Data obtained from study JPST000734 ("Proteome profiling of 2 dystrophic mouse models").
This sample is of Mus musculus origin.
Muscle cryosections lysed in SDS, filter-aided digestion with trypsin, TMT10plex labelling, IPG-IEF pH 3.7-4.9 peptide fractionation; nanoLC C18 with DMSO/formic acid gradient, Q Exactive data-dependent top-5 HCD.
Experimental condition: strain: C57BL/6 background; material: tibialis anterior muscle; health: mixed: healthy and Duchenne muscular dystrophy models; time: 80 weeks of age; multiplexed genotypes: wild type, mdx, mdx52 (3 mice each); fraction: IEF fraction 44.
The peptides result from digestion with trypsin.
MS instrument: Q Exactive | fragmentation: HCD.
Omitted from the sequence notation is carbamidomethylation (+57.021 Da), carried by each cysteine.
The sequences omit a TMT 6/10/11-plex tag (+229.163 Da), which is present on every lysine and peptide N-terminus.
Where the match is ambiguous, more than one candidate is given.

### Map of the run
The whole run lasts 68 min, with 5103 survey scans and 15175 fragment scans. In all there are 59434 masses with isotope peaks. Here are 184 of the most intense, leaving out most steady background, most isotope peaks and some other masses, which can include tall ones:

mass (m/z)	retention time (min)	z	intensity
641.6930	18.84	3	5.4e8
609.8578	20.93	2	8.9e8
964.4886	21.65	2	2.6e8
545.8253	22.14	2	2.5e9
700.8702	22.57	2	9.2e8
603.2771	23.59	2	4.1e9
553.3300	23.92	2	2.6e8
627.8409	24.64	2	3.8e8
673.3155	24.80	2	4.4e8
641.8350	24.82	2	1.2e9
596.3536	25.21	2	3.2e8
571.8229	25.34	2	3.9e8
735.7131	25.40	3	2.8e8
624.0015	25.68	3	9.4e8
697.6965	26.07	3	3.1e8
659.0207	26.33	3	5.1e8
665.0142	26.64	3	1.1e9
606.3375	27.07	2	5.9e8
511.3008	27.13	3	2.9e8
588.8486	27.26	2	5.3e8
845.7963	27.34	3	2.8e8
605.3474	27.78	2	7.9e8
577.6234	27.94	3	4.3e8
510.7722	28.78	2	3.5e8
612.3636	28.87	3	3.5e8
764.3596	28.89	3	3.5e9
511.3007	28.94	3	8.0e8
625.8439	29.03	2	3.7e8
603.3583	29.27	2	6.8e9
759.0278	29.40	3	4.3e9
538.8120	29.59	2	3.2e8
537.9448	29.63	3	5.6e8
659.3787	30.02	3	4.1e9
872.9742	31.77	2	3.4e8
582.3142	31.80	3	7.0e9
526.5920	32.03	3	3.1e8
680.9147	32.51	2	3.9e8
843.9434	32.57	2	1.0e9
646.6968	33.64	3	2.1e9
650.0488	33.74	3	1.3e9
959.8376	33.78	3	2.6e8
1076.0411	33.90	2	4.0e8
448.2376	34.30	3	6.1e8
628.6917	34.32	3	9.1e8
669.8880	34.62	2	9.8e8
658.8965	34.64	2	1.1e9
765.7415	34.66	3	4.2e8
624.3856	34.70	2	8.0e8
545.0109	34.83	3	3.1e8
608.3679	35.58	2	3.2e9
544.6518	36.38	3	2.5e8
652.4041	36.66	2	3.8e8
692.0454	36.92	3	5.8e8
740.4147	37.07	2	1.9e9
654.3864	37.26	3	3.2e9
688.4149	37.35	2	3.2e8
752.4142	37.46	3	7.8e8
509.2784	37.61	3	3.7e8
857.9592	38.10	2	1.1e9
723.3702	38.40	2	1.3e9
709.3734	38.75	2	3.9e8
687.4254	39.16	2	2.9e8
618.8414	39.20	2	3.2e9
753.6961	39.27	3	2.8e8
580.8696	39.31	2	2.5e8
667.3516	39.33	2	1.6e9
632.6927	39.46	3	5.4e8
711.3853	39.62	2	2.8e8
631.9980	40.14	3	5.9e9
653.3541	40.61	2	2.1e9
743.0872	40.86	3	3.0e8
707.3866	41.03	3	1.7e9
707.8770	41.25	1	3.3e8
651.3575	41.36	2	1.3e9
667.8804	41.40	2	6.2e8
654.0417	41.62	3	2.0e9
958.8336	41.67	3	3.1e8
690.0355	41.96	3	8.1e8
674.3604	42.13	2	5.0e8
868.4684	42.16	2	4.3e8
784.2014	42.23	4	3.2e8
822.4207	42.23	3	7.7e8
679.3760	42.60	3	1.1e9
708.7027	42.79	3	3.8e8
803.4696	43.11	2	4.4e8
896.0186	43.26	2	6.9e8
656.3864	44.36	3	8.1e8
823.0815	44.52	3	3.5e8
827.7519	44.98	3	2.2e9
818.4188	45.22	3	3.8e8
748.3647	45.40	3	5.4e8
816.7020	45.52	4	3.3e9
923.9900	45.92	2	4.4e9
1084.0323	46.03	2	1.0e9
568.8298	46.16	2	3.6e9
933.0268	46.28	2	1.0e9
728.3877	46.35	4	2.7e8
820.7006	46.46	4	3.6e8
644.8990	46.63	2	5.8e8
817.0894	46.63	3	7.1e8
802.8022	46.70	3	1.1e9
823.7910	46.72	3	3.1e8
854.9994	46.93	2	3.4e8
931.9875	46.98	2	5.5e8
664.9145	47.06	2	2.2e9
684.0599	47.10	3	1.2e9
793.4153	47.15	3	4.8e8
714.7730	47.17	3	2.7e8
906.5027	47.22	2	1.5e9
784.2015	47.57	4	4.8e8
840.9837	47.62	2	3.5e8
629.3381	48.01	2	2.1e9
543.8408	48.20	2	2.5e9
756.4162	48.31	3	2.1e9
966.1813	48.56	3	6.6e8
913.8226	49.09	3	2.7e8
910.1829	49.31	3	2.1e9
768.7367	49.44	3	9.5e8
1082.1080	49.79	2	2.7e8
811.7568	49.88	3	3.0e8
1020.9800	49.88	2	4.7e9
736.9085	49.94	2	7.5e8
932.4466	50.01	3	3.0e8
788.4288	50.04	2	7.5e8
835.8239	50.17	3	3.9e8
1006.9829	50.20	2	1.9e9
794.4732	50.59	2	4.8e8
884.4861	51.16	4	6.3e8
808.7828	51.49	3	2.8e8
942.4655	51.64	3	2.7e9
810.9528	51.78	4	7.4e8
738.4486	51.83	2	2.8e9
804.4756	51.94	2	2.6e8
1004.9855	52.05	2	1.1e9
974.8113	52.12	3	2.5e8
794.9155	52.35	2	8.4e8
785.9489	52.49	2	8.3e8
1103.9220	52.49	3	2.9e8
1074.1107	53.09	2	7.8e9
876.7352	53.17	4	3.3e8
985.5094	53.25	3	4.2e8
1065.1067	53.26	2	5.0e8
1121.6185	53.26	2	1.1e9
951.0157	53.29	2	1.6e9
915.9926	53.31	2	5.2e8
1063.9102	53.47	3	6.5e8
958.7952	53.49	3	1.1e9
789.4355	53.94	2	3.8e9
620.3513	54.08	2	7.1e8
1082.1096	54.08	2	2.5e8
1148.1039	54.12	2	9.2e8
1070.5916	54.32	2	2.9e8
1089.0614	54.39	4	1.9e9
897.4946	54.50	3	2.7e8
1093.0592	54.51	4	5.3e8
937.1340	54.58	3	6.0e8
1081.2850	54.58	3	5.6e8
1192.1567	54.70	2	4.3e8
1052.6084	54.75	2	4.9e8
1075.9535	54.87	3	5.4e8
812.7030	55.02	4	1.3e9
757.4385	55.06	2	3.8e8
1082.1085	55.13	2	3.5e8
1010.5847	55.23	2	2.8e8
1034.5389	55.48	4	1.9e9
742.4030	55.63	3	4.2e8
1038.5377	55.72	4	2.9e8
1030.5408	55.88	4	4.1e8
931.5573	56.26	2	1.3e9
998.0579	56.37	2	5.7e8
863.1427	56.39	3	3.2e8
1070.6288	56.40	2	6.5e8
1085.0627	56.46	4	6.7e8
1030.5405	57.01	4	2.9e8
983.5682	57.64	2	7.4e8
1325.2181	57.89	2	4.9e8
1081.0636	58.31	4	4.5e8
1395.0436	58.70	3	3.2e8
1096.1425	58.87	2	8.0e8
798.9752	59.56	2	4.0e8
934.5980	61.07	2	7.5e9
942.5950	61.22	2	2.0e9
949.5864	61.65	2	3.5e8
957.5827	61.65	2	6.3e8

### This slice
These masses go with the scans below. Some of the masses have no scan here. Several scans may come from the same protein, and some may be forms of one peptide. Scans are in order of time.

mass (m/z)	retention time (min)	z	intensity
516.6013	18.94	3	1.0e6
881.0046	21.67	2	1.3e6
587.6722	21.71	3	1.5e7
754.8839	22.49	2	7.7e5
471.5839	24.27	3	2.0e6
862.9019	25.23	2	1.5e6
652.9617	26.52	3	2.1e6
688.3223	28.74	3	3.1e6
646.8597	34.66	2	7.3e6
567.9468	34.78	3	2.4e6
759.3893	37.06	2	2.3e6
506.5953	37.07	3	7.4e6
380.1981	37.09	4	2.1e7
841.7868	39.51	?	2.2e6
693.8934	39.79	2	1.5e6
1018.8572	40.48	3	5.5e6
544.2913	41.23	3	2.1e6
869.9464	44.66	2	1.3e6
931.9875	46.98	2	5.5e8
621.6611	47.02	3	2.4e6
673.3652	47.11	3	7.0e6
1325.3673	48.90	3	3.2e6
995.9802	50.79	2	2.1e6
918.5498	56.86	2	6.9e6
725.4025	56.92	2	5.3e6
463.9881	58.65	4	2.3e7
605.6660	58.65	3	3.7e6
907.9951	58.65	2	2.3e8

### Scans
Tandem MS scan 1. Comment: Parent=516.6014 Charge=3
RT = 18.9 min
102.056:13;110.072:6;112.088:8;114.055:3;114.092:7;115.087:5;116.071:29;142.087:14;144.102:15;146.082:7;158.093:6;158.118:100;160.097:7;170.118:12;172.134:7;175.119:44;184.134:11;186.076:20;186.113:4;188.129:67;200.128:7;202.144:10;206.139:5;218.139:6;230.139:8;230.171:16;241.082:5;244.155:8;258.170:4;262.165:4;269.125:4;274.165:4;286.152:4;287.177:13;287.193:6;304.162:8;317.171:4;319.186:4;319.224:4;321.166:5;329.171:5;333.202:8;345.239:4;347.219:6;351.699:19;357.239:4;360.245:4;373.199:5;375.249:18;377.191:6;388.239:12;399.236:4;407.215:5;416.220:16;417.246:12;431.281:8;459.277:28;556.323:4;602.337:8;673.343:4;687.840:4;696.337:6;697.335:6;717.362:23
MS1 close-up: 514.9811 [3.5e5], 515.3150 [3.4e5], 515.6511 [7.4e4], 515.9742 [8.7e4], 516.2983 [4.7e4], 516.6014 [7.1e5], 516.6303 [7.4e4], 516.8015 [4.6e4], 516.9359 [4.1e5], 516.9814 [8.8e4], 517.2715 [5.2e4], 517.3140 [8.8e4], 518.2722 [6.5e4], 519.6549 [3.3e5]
Peak annotations: {"102.056": "E immonium", "112.088": "R-NH3 immonium", "158.093": "y1-NH3", "175.119": "y1", "230.171": "intact tag", "286.152": "y2-H2O", "287.177": "y4(2+)", "287.193": "b1", "304.162": "y2", "351.699": "y5(2+)", "360.245": "a2", "388.239": "b2", "399.236": "y3-H2O", "407.215": "y6-H2O(2+)", "416.220": "y6(2+)", "417.246": "y3", "431.281": "a3", "459.277": "b3", "556.323": "y4-NH3", "602.337": "b4", "717.362": "b5"}
Leading candidate: GTAE[Methyl]DEERLER - 90%

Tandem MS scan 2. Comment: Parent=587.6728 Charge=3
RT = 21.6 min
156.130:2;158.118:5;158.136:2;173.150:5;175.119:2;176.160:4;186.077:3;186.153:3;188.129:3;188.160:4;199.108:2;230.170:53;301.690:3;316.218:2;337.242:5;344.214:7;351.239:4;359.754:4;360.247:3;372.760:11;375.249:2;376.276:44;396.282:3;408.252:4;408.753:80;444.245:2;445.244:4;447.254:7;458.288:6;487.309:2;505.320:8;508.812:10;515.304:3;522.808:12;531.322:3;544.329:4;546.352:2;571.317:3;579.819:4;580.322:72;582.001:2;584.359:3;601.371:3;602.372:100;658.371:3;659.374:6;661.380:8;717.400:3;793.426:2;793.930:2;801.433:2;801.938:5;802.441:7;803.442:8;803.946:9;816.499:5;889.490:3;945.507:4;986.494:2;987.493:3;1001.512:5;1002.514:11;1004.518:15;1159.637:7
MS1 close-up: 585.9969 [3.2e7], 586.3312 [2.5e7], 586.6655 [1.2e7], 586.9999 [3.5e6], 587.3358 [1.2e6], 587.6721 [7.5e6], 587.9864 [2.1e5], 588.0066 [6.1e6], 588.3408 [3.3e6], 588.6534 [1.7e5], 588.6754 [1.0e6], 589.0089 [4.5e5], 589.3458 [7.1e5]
Peak annotations: {"230.170": "intact tag", "301.690": "y3(2+)", "316.218": "a1", "344.214": "b1", "351.239": "b2(2+)", "376.276": "y1", "408.753": "b3(2+)", "458.288": "b4(2+)", "487.309": "y2-H2O", "505.320": "y2", "522.808": "b5(2+)", "571.317": "b6-H2O(2+)", "580.322": "b6(2+)", "582.001": "p-NH3(3+)", "584.359": "y3-H2O", "602.372": "y3", "717.400": "y4", "816.499": "b3", "945.507": "y6", "1159.637": "b6"}
Leading candidate: NKDVEDPEK - 99%

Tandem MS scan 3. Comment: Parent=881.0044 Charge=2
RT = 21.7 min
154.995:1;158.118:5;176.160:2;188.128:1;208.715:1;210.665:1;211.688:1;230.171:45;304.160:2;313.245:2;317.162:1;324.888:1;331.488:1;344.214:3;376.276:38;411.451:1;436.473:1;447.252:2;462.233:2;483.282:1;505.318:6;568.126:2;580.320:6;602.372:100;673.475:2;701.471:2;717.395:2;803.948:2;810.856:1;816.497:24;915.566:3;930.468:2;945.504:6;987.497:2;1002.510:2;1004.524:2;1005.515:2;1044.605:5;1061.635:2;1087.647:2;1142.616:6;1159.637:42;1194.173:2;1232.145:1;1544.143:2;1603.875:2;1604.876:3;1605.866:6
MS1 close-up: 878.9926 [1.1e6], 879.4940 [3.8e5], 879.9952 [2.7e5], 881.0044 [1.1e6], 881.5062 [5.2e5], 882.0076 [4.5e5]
The same neutral mass as scan 2, in a different charge state and at about the same time. Shared peaks include that scan's b3, b6, b6(2+), y1, y2, y3, y4 and y6.
Peak annotations: {"230.171": "intact tag", "344.214": "b1", "376.276": "y1", "505.318": "y2", "580.320": "b6(2+)", "602.372": "y3", "673.475": "a2", "701.471": "b2", "717.395": "y4", "816.497": "b3", "915.566": "b4", "945.504": "y6", "1044.605": "b5", "1142.616": "b6-NH3", "1159.637": "b6"}
Leading candidate: NKDVEDPEK - 99%

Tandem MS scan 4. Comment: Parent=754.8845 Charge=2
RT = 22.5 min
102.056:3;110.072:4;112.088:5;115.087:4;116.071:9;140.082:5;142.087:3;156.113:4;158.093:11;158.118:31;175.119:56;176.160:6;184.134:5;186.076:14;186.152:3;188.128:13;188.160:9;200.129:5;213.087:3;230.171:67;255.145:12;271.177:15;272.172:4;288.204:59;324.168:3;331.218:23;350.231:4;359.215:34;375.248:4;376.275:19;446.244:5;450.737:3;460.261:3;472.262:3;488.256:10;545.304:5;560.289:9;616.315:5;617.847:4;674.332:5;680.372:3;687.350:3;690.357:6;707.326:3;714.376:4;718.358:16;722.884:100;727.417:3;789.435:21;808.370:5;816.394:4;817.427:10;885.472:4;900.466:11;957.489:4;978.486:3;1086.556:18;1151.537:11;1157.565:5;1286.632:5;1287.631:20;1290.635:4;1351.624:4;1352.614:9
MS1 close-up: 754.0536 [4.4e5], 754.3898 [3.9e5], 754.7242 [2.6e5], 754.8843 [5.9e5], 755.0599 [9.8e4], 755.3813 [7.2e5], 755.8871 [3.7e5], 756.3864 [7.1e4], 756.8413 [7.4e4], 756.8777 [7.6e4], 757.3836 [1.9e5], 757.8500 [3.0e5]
Peak annotations: {"102.056": "E immonium", "112.088": "R-NH3 immonium", "158.093": "y1-NH3", "175.119": "y1", "230.171": "intact tag", "271.177": "y2-NH3", "288.204": "y2", "331.218": "a1", "359.215": "b1", "446.244": "b2", "545.304": "y5", "560.289": "b3", "674.332": "y6-H2O", "718.358": "b5", "722.884": "p-CH4SO(2+)", "789.435": "a6", "817.427": "b6", "900.466": "b7-CH4SO", "957.489": "b8-CH4SO", "1086.556": "y11-CH4SO", "1157.565": "b10-CH4SO"}
Leading candidate: ESNGTVM[Oxidation]GAELR - 99%

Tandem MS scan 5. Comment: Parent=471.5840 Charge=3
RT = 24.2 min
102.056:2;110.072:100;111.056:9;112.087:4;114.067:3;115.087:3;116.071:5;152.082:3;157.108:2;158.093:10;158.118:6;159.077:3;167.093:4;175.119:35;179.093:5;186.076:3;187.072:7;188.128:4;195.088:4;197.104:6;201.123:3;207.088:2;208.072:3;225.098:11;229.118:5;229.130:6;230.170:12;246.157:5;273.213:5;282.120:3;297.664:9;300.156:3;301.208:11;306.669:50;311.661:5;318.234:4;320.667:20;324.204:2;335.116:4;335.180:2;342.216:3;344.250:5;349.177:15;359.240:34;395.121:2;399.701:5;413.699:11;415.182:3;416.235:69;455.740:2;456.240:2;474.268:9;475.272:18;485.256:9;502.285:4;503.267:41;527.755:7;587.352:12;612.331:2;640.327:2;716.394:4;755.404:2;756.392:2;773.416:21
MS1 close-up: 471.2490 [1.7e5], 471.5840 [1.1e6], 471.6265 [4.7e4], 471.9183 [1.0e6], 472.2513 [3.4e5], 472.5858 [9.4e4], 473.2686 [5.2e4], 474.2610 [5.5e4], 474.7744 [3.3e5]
Peak annotations: {"102.056": "E immonium", "110.072": "H immonium", "112.087": "R-NH3 immonium", "157.108": "y1-H2O", "158.093": "y1-NH3", "159.077": "int GE-CO", "167.093": "int HG-CO", "175.119": "y1", "187.072": "int GE", "195.088": "int HG", "197.104": "int SH-CO", "201.123": "int LD-CO", "207.088": "int SH-H2O", "225.098": "int SH", "229.118": "int LD", "229.130": "y2-NH3", "230.170": "intact tag", "246.157": "y2", "273.213": "a1", "282.120": "int SHG", "300.156": "int GEL", "301.208": "b1", "311.661": "b4-H2O(2+)", "320.667": "b4(2+)", "342.216": "y3-NH3", "349.177": "b5(2+)", "359.240": "y3", "413.699": "b6(2+)", "415.182": "int GELD", "416.235": "b2", "455.740": "y8(2+)", "456.240": "y8(2+) 13C", "474.268": "y4", "475.272": "a3", "485.256": "b3-H2O", "503.267": "b3", "527.755": "b8(2+)", "587.352": "y5", "612.331": "a4", "640.327": "b4", "716.394": "y6", "755.404": "y7-H2O", "756.392": "y7-NH3", "773.416": "y7"}
Leading candidate: ADSHGELDLAR - 99%

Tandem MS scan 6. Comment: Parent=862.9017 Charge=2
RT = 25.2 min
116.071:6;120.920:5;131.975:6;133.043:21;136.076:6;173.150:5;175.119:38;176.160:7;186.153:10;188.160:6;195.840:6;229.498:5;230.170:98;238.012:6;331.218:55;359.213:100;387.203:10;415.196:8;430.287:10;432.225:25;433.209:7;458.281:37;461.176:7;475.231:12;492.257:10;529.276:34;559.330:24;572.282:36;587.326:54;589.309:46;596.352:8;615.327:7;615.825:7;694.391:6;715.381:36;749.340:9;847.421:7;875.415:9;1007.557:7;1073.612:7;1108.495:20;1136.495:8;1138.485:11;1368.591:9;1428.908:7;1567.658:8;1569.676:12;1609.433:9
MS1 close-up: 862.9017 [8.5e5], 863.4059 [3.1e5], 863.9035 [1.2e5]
Peak annotations: {"133.043": "C(cam) immonium", "136.076": "Y immonium", "175.119": "y1", "230.170": "intact tag", "331.218": "a1", "359.213": "b1", "415.196": "int PPGY", "430.287": "a2", "458.281": "b2", "475.231": "y4-NH3", "492.257": "y4", "559.330": "a3", "572.282": "y5-NH3", "587.326": "b3", "589.309": "y5", "715.381": "b4", "749.340": "y6", "847.421": "a5", "875.415": "b5", "1108.495": "a7", "1136.495": "b7", "1138.485": "y9"}
Leading candidate: EVEQCTCPPGYR - 99%

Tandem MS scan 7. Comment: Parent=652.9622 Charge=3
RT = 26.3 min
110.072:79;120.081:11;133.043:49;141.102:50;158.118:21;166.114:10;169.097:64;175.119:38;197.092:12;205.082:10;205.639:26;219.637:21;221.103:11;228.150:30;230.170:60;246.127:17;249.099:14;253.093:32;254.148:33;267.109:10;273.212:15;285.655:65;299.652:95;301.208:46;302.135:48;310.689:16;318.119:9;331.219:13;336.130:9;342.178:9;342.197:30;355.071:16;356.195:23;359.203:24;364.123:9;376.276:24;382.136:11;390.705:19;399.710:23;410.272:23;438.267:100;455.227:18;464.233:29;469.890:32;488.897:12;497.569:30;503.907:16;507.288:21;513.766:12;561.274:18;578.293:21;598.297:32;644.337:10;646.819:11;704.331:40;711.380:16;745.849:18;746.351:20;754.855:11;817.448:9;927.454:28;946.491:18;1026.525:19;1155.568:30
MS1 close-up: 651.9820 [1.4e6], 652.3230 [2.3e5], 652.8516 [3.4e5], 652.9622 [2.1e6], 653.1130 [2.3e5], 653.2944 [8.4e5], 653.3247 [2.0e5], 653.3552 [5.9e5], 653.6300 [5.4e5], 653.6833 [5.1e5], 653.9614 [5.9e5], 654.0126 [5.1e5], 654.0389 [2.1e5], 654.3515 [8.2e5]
Peak annotations: {"110.072": "H immonium", "133.043": "C(cam) immonium", "141.102": "int PA-CO", "169.097": "int PA", "205.082": "y2", "219.637": "b2(2+)", "230.170": "intact tag", "249.099": "int EH-H2O", "253.093": "int HD", "267.109": "int EH", "273.212": "a1", "299.652": "b3(2+)", "301.208": "b1", "302.135": "y3", "356.195": "b4(2+)", "364.123": "int EHD-H2O", "382.136": "int EHD", "390.705": "b5-H2O(2+)", "399.710": "b5(2+)", "410.272": "a2", "438.267": "b2", "455.227": "b6-H2O(2+)", "464.233": "b6(2+)", "513.766": "b7(2+)", "578.293": "b8(2+)", "598.297": "b3", "646.819": "b9(2+)", "704.331": "b10(2+)", "711.380": "b4", "745.849": "b11-H2O(2+)", "746.351": "b11-H2O(2+) 13C", "754.855": "b11(2+)", "927.454": "b6", "1026.525": "b7", "1155.568": "b8"}
Leading candidate: AHCLSEVEHDTM[Oxidation]PAD - 99%

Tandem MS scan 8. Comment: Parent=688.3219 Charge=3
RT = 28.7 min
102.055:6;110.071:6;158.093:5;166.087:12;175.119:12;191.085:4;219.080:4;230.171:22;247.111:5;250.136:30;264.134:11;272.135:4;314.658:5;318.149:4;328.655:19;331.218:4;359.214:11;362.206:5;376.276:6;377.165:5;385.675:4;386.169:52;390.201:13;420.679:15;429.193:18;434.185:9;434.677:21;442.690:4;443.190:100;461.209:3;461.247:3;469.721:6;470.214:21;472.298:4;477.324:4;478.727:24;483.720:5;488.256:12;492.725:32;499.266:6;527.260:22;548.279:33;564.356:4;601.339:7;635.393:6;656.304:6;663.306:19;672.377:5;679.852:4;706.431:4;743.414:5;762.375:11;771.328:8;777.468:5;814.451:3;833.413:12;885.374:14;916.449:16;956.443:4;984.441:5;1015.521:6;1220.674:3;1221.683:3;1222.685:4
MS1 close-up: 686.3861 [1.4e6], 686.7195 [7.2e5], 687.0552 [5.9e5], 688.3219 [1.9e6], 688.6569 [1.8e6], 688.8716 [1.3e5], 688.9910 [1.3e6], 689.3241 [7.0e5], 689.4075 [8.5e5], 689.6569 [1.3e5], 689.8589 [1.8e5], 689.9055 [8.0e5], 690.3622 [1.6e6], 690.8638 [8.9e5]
Peak annotations: {"102.055": "E immonium", "110.071": "H immonium", "158.093": "y1-NH3", "175.119": "y1", "191.085": "int M[Oxidation]A-CO", "219.080": "int M[Oxidation]A", "230.171": "intact tag", "247.111": "int VM[Oxidation]", "264.134": "b2(2+)", "272.135": "y2-NH3", "318.149": "int VM[Oxidation]A", "328.655": "b3(2+)", "362.206": "a1", "377.165": "b4-H2O(2+)", "386.169": "b4(2+)", "390.201": "b1", "434.185": "b5-H2O(2+)", "434.677": "b5-NH3(2+)", "443.190": "b5(2+)", "461.247": "y4", "483.720": "b6-H2O(2+)", "492.725": "b6(2+)", "499.266": "a2", "527.260": "b2", "548.279": "y5", "656.304": "b3", "663.306": "y6", "762.375": "y7", "771.328": "b4", "833.413": "y8", "885.374": "b5", "916.449": "y9-CH4SO", "956.443": "a6", "984.441": "b6", "1015.521": "y10-CH4SO"}
Leading candidate: CHEDNVVM[Oxidation]AVDSATNR - 99%

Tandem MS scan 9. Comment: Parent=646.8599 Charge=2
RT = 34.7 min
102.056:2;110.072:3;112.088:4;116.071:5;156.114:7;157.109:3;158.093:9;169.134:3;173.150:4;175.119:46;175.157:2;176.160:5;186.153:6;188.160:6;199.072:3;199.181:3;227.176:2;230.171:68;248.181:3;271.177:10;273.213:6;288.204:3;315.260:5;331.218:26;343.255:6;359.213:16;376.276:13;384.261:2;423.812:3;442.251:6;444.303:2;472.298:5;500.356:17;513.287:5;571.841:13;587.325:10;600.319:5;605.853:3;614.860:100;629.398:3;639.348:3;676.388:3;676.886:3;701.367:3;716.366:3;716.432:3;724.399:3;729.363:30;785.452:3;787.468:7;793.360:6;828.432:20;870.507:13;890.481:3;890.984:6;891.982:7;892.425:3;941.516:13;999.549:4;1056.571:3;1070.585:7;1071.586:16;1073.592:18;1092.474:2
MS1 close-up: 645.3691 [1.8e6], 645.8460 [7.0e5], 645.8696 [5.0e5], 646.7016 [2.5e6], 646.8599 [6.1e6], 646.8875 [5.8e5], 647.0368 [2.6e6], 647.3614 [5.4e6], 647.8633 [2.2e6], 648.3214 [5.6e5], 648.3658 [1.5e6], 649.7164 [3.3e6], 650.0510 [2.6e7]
Peak annotations: {"102.056": "E immonium", "112.088": "R-NH3 immonium", "157.109": "y1-H2O", "158.093": "y1-NH3", "175.119": "y1", "230.171": "intact tag", "271.177": "y2-NH3", "288.204": "y2", "331.218": "a1", "359.213": "b1", "384.261": "y3-NH3", "442.251": "b2-CH4SO", "500.356": "y4", "513.287": "b3-CH4SO", "600.319": "b4-CH4SO", "614.860": "p-CH4SO(2+)", "629.398": "y5", "716.432": "y6", "729.363": "b5-CH4SO", "787.468": "y7", "793.360": "b5", "828.432": "b6-CH4SO", "870.507": "y8-CH4SO", "892.425": "b6", "941.516": "b7-CH4SO"}
Leading candidate: EM[Oxidation]ASEVLLR - 99%

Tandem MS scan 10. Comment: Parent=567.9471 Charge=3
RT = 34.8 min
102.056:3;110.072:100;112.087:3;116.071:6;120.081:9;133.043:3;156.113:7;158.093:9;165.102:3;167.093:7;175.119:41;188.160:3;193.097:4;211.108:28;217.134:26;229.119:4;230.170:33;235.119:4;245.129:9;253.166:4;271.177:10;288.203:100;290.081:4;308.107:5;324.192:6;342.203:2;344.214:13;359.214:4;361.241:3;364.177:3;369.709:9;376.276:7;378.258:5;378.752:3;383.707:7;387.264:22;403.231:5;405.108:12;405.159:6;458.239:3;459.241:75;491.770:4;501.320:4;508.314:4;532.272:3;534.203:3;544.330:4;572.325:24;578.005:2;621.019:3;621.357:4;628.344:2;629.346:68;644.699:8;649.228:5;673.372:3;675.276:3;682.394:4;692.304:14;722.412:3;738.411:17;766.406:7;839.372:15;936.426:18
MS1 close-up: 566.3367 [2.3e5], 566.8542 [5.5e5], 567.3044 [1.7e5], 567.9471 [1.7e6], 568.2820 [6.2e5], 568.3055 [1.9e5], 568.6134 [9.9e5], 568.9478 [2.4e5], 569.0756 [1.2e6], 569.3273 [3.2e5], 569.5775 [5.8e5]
Peak annotations: {"102.056": "E immonium", "110.072": "H immonium", "112.087": "R-NH3 immonium", "120.081": "F immonium", "133.043": "C(cam) immonium", "158.093": "y1-NH3", "175.119": "y1", "217.134": "int PF-CO", "229.119": "int DL", "230.170": "intact tag", "235.119": "int HP", "245.129": "int PF", "271.177": "y2-NH3", "288.203": "y2", "290.081": "int CE", "308.107": "int FC", "344.214": "b1", "383.707": "b5(2+)", "403.231": "y3", "405.108": "int CEN[Deamidated]", "405.159": "int PFC", "459.241": "b2", "532.272": "y4", "534.203": "int PFCE", "544.330": "a3", "572.325": "b3", "629.346": "b4", "649.228": "int PFCEN[Deamidated]", "675.276": "y5-NH3", "692.304": "y5", "738.411": "a5", "766.406": "b5", "839.372": "y6", "936.426": "y7"}
Leading candidate: NDLGHPFCEN[Deamidated]LR - 99%

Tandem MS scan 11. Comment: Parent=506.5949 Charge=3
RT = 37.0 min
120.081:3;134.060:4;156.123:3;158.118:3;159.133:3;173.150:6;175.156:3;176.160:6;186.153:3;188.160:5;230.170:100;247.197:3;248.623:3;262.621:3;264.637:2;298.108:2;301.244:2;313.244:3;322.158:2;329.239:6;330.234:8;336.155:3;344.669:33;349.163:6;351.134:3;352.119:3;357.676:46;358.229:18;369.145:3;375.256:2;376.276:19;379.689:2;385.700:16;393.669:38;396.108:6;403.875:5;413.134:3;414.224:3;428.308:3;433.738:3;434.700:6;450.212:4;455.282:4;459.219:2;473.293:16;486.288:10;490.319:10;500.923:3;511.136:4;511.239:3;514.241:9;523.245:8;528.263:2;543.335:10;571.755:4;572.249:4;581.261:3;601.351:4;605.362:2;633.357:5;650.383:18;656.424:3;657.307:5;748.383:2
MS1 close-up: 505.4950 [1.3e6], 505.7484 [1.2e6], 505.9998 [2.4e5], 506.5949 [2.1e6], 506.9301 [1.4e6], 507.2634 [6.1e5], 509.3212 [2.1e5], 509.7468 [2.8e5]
Peak annotations: {"120.081": "F immonium", "230.170": "intact tag", "330.234": "a1", "358.229": "b1", "376.276": "y1", "385.700": "y4(2+)", "396.108": "int DLE[Cation:Ca]", "434.700": "y5-NH3(2+)", "473.293": "y2-NH3", "486.288": "b2", "490.319": "y2", "500.923": "p-NH3(3+)", "605.362": "a3", "633.357": "b3", "657.307": "y3", "748.383": "b4"}
Leading candidate: QQFDLENK and a calcium ion in place of two protons (+37.947 Da), position not fixed by the fragments - 90%

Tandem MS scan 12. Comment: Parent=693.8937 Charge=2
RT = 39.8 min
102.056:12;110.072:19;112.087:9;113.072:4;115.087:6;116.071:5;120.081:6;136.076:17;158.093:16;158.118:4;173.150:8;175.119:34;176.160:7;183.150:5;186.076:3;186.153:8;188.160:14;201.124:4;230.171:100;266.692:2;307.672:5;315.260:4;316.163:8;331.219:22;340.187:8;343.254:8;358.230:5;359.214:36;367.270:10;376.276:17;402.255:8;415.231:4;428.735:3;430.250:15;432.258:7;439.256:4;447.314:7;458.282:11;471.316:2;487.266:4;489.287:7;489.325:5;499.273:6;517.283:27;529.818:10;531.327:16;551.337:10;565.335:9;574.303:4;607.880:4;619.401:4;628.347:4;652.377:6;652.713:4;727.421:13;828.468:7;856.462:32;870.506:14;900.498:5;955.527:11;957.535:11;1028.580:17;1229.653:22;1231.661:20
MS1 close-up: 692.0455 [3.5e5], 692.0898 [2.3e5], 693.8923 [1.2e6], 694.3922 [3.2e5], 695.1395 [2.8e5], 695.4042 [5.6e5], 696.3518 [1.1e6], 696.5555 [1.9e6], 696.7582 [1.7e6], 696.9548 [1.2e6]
Peak annotations: {"102.056": "E immonium", "112.087": "R-NH3 immonium", "158.093": "y1-NH3", "175.119": "y1", "230.171": "intact tag", "316.163": "y3-NH3", "331.219": "a1", "340.187": "int PLE", "359.214": "b1", "402.255": "a2", "415.231": "y4-NH3", "430.250": "b2", "432.258": "y4", "439.256": "int PLEV", "489.287": "a3", "499.273": "b3-H2O", "517.283": "b3", "531.327": "y5", "727.421": "b5", "828.468": "a6", "856.462": "b6", "870.506": "y8", "955.527": "b7", "957.535": "y9", "1028.580": "y10"}
Leading candidate: EASPLEVVGTR - 99%

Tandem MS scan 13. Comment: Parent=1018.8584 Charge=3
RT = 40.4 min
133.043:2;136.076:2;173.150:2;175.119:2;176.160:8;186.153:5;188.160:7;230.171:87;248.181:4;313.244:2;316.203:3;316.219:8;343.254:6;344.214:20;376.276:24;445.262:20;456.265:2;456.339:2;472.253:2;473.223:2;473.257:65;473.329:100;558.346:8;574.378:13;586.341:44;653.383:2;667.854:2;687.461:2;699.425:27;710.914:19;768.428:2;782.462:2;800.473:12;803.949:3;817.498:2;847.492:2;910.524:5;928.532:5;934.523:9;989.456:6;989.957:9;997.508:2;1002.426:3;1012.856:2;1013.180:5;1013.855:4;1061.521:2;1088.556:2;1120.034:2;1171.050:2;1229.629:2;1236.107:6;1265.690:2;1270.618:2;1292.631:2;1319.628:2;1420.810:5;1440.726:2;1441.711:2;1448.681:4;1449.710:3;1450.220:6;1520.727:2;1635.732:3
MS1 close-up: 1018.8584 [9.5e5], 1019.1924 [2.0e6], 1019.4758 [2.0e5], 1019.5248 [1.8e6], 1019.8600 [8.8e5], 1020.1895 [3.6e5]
Peak annotations: {"133.043": "C(cam) immonium", "230.171": "intact tag", "316.219": "a1", "344.214": "b1", "376.276": "y1", "445.262": "a2", "473.257": "b2", "473.329": "y2", "558.346": "a3", "574.378": "y3", "586.341": "b3", "687.461": "y4", "699.425": "b4", "710.914": "y8(2+)", "768.428": "y9(2+)", "782.462": "b5-H2O", "800.473": "b5", "803.949": "y10(2+)", "847.492": "y5", "910.524": "b6-H2O", "928.532": "b6", "934.523": "y6", "1012.856": "p-H2O(3+)", "1013.180": "p-NH3(3+)", "1088.556": "b7", "1319.628": "b9", "1448.681": "b10"}
Leading candidate: NEILTQCCAEADKESCLTPK - 99%

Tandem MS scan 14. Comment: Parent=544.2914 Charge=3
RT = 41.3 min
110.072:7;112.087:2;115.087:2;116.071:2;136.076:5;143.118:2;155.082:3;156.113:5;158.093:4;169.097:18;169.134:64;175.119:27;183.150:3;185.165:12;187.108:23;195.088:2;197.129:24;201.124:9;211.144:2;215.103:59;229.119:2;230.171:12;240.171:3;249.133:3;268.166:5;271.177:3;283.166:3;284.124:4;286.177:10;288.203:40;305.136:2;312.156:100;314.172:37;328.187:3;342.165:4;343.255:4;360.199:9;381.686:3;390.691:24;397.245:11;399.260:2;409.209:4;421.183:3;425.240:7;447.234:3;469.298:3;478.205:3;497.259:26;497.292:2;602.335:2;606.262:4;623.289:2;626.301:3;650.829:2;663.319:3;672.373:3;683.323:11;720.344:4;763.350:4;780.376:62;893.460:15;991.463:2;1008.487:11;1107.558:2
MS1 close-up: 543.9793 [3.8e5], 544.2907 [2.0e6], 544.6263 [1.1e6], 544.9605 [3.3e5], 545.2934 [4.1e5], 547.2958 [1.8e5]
Peak annotations: no ion series assigned
Leading candidate: not identified

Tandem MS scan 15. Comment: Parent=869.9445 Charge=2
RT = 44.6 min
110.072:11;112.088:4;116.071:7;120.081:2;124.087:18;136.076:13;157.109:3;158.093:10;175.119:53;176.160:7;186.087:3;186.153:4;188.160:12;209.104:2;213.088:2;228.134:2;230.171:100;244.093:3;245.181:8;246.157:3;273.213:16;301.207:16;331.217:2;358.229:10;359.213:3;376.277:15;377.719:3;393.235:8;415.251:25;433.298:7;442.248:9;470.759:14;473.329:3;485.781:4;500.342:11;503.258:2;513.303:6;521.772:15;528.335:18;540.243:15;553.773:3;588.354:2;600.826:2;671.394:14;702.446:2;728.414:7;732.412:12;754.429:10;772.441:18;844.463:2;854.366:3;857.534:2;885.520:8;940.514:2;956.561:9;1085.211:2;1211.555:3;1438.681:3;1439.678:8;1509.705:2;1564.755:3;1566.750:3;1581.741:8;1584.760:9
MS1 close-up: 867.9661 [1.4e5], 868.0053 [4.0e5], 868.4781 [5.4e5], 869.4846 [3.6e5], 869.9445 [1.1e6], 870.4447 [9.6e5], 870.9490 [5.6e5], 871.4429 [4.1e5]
Peak annotations: {"112.088": "R-NH3 immonium", "136.076": "Y immonium", "157.109": "y1-H2O", "158.093": "y1-NH3", "175.119": "y1", "186.087": "int AN", "228.134": "int GGI", "230.171": "intact tag", "244.093": "int NE", "273.213": "a1", "301.207": "b1", "358.229": "b2", "415.251": "b3", "500.342": "a4", "528.335": "b4", "540.243": "y4", "671.394": "b5", "754.429": "b6-H2O", "772.441": "b6", "854.366": "y7", "857.534": "a7", "885.520": "b7", "956.561": "b8", "1211.555": "y10", "1438.681": "y13"}
Leading candidate: AGGIE[Methyl]TIANEYSDR - 90%

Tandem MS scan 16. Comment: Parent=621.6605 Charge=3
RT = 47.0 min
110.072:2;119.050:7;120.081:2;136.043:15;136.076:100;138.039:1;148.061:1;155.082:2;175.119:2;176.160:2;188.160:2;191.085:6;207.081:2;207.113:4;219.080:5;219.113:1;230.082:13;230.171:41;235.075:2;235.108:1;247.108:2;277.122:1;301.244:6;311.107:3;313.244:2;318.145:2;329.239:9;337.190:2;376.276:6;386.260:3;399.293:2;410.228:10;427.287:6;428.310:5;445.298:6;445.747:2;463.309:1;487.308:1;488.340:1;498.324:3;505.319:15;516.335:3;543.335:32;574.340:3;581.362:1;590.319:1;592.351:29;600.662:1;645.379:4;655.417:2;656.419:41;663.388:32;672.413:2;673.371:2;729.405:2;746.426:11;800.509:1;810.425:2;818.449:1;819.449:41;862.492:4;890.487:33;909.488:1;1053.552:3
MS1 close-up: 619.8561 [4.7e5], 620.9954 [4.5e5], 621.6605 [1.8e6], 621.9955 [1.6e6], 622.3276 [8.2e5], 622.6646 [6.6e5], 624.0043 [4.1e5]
Peak annotations: {"136.076": "Y immonium", "148.061": "y1", "191.085": "int M[Oxidation]A-CO", "207.081": "int M[Dioxidation]A-CO", "207.113": "int AY-CO", "219.080": "int M[Oxidation]A", "230.171": "intact tag", "235.075": "int M[Dioxidation]A", "235.108": "int AY", "277.122": "int LM[Dioxidation]", "301.244": "a1", "311.107": "int YM[Oxidation]", "329.239": "b1", "427.287": "int SK-H2O", "428.310": "b2", "445.298": "int SK", "487.308": "y2-H2O", "498.324": "int ASK-H2O", "505.319": "y2", "516.335": "int ASK", "543.335": "b3", "574.340": "y3-H2O", "592.351": "y3", "645.379": "y4-H2O", "656.419": "b4", "663.388": "y4", "746.426": "y5-CH4SO", "810.425": "y5", "819.449": "b5", "862.492": "a6", "890.487": "b6", "909.488": "y6-CH4SO", "1053.552": "b7"}
Leading candidate: VVDLM[Dioxidation]AYM[Oxidation]ASKE - 90%

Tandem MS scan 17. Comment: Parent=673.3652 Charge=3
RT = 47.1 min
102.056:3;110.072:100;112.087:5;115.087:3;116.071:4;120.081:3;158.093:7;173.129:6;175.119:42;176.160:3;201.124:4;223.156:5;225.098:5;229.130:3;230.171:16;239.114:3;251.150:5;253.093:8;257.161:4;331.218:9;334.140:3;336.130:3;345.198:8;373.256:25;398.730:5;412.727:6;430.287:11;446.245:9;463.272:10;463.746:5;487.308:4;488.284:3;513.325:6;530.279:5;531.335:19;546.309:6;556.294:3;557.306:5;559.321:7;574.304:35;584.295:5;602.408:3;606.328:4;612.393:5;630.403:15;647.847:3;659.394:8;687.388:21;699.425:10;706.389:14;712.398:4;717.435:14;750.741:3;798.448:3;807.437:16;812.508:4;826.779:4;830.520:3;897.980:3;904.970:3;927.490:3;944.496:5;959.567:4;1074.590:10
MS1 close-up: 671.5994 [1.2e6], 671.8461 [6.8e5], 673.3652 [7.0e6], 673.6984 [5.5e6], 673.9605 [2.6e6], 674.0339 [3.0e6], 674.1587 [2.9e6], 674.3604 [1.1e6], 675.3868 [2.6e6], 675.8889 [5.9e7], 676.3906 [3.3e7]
Peak annotations: {"102.056": "E immonium", "110.072": "H immonium", "112.087": "R-NH3 immonium", "120.081": "F immonium", "158.093": "y1-NH3", "173.129": "int VT-CO", "175.119": "y1", "201.124": "int VT", "225.098": "int DH-CO", "230.171": "intact tag", "239.114": "int HT", "253.093": "int DH", "257.161": "y2-NH3", "331.218": "b1", "334.140": "int FAD", "373.256": "y3", "430.287": "b2", "463.746": "y8-H2O(2+)", "488.284": "y4", "513.325": "b3-H2O", "531.335": "b3", "559.321": "y5", "602.408": "a4", "606.328": "b9(2+)", "612.393": "b4-H2O", "630.403": "b4", "647.847": "b10-H2O(2+)", "699.425": "b5-H2O", "706.389": "y6", "717.435": "b5", "807.437": "y7", "812.508": "b6-H2O", "830.520": "b6", "944.496": "y8", "959.567": "b7", "1074.590": "b8"}
Leading candidate: TVTVSLEDHTFADVVR - 99%

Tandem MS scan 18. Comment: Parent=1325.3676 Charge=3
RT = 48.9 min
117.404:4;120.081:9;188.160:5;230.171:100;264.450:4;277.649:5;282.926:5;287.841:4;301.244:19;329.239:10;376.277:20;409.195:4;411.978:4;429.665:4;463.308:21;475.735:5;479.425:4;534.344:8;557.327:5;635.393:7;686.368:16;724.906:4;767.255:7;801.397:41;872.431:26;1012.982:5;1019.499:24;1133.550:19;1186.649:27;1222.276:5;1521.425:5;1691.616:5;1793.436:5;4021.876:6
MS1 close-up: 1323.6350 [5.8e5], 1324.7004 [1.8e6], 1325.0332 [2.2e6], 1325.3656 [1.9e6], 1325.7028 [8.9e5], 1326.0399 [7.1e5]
Peak annotations: {"120.081": "F immonium", "230.171": "intact tag", "301.244": "a1", "329.239": "b1", "376.277": "y1", "463.308": "y2", "534.344": "y3", "557.327": "b3", "635.393": "y4", "686.368": "b4", "801.397": "b5", "872.431": "b6", "1019.499": "b7", "1133.550": "b8", "1186.649": "y9-CH4SO"}
Leading candidate: VNNEDAFNPTISSSTSSVTIAKPM[Oxidation]LEETASK as its M+2 isotope - 80%; VNNEDAFNPTISSSTSSVTIAKP[Oxidation]MLEETASK as its M+2 isotope - 5%; VNNEDAFNP[Oxidation]TISSSTSSVTIAKPMLEETASK as its M+2 isotope - 5%
Localization is not certain.

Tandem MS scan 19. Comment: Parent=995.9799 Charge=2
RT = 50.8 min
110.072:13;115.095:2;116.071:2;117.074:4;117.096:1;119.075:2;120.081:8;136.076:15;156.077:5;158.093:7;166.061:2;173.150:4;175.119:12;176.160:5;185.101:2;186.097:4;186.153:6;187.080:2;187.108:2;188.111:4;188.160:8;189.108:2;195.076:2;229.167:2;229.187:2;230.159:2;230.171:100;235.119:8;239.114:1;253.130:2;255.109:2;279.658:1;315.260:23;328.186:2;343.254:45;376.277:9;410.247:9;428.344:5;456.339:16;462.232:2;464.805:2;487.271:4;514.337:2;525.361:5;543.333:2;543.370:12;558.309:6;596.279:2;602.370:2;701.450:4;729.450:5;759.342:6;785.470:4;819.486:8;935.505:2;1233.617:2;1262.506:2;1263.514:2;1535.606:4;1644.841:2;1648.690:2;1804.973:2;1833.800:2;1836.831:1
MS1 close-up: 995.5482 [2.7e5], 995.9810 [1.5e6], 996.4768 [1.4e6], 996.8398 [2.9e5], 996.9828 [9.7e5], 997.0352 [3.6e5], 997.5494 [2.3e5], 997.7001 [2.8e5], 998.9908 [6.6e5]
Peak annotations: {"136.076": "Y immonium", "158.093": "y1-NH3", "175.119": "y1", "230.171": "intact tag", "315.260": "a1", "343.254": "b1", "428.344": "a2", "456.339": "b2", "525.361": "b3-H2O", "543.370": "b3", "596.279": "y5", "701.450": "a4", "729.450": "b4", "759.342": "y6", "1262.506": "y10", "1263.514": "y10 13C", "1535.606": "y12", "1648.690": "y13"}
Leading candidate: LISWYD[Dehydrated]NEYGYSNR - 70%; LISWYDNE[Dehydrated]YGYSNR - 15%
Localization is not certain.

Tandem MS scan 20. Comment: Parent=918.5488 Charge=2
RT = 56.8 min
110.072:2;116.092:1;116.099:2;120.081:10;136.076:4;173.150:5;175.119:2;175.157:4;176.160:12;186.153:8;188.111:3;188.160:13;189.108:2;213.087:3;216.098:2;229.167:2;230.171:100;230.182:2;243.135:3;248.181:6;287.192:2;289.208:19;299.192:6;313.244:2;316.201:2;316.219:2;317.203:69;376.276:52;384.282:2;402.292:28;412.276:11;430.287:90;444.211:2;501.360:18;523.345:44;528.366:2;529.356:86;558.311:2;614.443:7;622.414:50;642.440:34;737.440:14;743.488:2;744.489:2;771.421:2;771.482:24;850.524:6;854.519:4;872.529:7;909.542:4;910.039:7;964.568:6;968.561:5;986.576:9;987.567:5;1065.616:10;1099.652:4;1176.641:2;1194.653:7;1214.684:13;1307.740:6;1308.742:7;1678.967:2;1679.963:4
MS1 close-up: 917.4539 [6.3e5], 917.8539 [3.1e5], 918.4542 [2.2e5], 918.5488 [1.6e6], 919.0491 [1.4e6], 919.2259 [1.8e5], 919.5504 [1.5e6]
Peak annotations: {"120.081": "F immonium", "216.098": "int TN", "230.171": "intact tag", "243.135": "int LE", "289.208": "a1", "317.203": "b1", "376.276": "y1", "402.292": "a2", "412.276": "b2-H2O", "430.287": "b2", "444.211": "int TNLD", "501.360": "a3", "523.345": "y2", "529.356": "b3", "614.443": "a4", "622.414": "y3", "642.440": "b4", "737.440": "y4", "743.488": "a5", "771.482": "b5", "850.524": "y5", "854.519": "b6-H2O", "872.529": "b6", "909.542": "p-H2O(2+)", "910.039": "p-NH3(2+)", "964.568": "y6", "968.561": "b7-H2O", "986.576": "b7", "1065.616": "y7", "1099.652": "b8", "1176.641": "y8-H2O", "1194.653": "y8", "1214.684": "b9", "1307.740": "y9", "1308.742": "y9 13C"}
Leading candidate: SLVLETNLDVFK - 99%

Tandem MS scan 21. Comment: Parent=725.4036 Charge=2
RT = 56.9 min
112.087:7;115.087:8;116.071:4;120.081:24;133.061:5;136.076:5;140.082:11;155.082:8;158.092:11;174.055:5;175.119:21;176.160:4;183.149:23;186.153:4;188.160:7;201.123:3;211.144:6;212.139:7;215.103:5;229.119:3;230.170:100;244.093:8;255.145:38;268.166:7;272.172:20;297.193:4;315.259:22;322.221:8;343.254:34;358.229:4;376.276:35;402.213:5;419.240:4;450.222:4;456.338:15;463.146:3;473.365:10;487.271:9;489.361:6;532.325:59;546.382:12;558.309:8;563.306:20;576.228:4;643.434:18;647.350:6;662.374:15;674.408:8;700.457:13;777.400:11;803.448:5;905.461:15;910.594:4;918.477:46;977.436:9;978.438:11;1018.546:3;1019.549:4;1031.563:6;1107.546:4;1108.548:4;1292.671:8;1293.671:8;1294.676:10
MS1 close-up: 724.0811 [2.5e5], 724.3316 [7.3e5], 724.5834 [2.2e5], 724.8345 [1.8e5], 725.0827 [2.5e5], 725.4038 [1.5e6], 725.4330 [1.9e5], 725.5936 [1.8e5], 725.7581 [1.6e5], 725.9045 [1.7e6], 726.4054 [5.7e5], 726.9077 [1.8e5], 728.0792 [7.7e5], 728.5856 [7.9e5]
Peak annotations: {"112.087": "R-NH3 immonium", "120.081": "F immonium", "158.092": "y1-NH3", "175.119": "y1", "201.123": "int DI-CO", "229.119": "int DI", "230.170": "intact tag", "255.145": "y2-NH3", "272.172": "y2", "315.259": "a1", "343.254": "b1", "402.213": "y3-NH3", "419.240": "y3", "456.338": "b2", "463.146": "int W[Dioxidation]ED", "532.325": "y4", "576.228": "int IW[Dioxidation]ED", "647.350": "y5", "674.408": "b3", "803.448": "b4", "918.477": "b5", "977.436": "y7-NH3", "1031.563": "b6", "1107.546": "y8", "1108.548": "y8 13C"}
Leading candidate: IIW[Dioxidation]EDIFPR - 90%

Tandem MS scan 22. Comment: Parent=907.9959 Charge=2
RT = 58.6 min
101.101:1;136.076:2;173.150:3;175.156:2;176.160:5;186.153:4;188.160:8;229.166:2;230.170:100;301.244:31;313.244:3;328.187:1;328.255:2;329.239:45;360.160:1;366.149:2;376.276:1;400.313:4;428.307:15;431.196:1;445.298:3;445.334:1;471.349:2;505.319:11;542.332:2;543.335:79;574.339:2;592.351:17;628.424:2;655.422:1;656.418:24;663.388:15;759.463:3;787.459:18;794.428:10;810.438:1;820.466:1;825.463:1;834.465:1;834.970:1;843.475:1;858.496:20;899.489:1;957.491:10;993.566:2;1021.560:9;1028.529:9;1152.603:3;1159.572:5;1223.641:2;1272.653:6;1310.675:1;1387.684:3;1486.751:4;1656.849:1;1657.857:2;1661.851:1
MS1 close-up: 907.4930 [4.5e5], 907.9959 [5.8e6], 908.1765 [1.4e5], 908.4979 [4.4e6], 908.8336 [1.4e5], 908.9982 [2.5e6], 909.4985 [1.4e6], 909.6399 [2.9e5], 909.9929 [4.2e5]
Against scan 16, the neutral mass is about 47.98 Da lighter. Recurring here: that scan's b1, b2, b3, b4, y2, y3 and y4.
Peak annotations: {"136.076": "Y immonium", "230.170": "intact tag", "301.244": "a1", "328.187": "int VDL", "329.239": "b1", "360.160": "int DLM", "366.149": "int MAY", "400.313": "a2", "428.307": "b2", "431.196": "int DLMA", "445.298": "int SK", "505.319": "y2", "543.335": "b3", "574.339": "y3-H2O", "592.351": "y3", "628.424": "a4", "656.418": "b4", "663.388": "y4", "759.463": "a5", "787.459": "b5", "794.428": "y5", "825.463": "b11-H2O(2+)", "834.465": "b11(2+)", "834.970": "b11(2+) 13C", "858.496": "b6", "899.489": "p-NH3(2+)", "957.491": "y6", "993.566": "a7", "1021.560": "b7", "1028.529": "y7", "1152.603": "b8", "1159.572": "y8", "1223.641": "b9", "1272.653": "y9", "1310.675": "b10", "1387.684": "y10", "1486.751": "y11"}
Leading candidate: VVDLMAYMASKE - 99%

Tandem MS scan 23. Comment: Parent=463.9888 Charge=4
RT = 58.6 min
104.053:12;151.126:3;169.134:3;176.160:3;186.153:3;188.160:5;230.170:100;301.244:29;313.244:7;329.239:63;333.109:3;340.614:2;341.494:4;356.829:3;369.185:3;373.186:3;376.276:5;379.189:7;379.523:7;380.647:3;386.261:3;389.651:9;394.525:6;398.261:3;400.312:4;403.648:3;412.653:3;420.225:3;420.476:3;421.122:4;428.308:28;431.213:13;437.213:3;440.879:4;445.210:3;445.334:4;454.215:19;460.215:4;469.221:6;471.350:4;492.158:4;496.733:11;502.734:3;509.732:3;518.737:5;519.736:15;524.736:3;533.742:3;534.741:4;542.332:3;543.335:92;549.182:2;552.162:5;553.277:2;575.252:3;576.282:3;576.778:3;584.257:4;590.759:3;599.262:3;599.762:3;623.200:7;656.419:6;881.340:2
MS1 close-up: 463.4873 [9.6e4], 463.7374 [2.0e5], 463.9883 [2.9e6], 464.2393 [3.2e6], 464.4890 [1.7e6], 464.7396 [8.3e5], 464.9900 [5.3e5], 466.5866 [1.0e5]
Peak annotations: {"104.053": "M immonium", "230.170": "intact tag", "301.244": "a1", "329.239": "b1", "400.312": "a2", "428.308": "b2", "524.736": "y7-H2O(2+)", "533.742": "y7(2+)", "543.335": "b3", "599.262": "y8(2+)", "599.762": "y8(2+) 13C", "656.419": "b4"}
Leading candidate: VVDLMAYMASKE with a calcium ion in place of two protons (+37.947 Da); the site is not settled - 25%

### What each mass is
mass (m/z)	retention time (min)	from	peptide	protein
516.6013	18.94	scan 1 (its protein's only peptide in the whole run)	GTAE[Methyl]DEERLER	Carnmt1 (rests on one peptide)
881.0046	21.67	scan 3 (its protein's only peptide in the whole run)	NKDVEDPEK	Etfrf1 (rests on one peptide)
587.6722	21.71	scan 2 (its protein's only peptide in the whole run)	NKDVEDPEK	Etfrf1 (rests on one peptide)
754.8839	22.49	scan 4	ESNGTVM[Oxidation]GAELR	Myl4
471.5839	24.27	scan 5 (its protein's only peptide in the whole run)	ADSHGELDLAR	Acot1 (or a close relative) (rests on one peptide)
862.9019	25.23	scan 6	EVEQCTCPPGYR	Hspg2
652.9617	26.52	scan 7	AHCLSEVEHDTM[Oxidation]PAD	Alb
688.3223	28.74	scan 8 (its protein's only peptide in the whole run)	CHEDNVVM[Oxidation]AVDSATNR	Eif2b5 (rests on one peptide)
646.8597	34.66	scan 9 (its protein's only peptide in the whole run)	EM[Oxidation]ASEVLLR	Dffa (rests on one peptide)
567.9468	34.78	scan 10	NDLGHPFCEN[Deamidated]LR	Agl
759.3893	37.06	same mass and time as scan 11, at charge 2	QQFDLENK and a calcium ion in place of two protons (+37.947 Da), position not fixed by the fragments	Pgm1
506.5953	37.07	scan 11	QQFDLENK plus a calcium ion in place of two protons (+37.947 Da), site not determined	Pgm1
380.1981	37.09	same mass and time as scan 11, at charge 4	QQFDLENK and a calcium ion in place of two protons (+37.947 Da), position not fixed by the fragments	Pgm1
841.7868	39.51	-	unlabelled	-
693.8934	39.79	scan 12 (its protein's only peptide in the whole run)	EASPLEVVGTR	Mast2 (rests on one peptide)
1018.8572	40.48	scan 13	NEILTQCCAEADKESCLTPK	Alb
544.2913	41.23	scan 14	unlabelled	-
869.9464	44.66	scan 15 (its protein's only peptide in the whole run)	AGGIE[Methyl]TIANEYSDR	Hspa4 (rests on one peptide)
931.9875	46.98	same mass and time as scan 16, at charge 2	VVDLM[Dioxidation]AYM[Oxidation]ASKE	Gapdh
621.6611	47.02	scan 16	VVDLM[Dioxidation]AYM[Oxidation]ASKE	Gapdh
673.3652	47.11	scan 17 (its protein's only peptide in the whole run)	TVTVSLEDHTFADVVR	Pomgnt2 (rests on one peptide)
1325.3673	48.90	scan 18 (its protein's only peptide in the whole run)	VNNEDAFNPTISSSTSSVTIAKPM[Oxidation]LEETASK as its M+2 isotope (site uncertain)	Eps15 (rests on one peptide)
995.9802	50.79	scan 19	LISWYD[Dehydrated]NEYGYSNR (site uncertain)	Gapdh
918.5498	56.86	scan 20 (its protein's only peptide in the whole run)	SLVLETNLDVFK	Dhrs7 (rests on one peptide)
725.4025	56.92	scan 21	IIW[Dioxidation]EDIFPR	Agl
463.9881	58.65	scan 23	VVDLMAYMASKE plus a calcium ion in place of two protons (+37.947 Da), site not determined (only a guess)	Gapdh, if the peptide is right
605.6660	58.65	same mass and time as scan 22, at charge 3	VVDLMAYMASKE	Gapdh
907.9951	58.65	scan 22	VVDLMAYMASKE	Gapdh

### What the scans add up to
- Scans 7 and 13: 2 peptides of Albumin (Alb, P07724). These scans cover residues 186-205 and 311-325 of its 608 residues.
- Scans 10 and 21: 2 peptides of Glycogen debranching enzyme (Agl, F8VPN4). These scans cover residues 287-295 and 950-961 of its 1532 residues.
- Scans 16, 19 and 22: 2 peptides of Glyceraldehyde-3-phosphate dehydrogenase (Gapdh, P16858). These scans cover residues 308-333 of its 333 residues. Scan 23 may belong here too.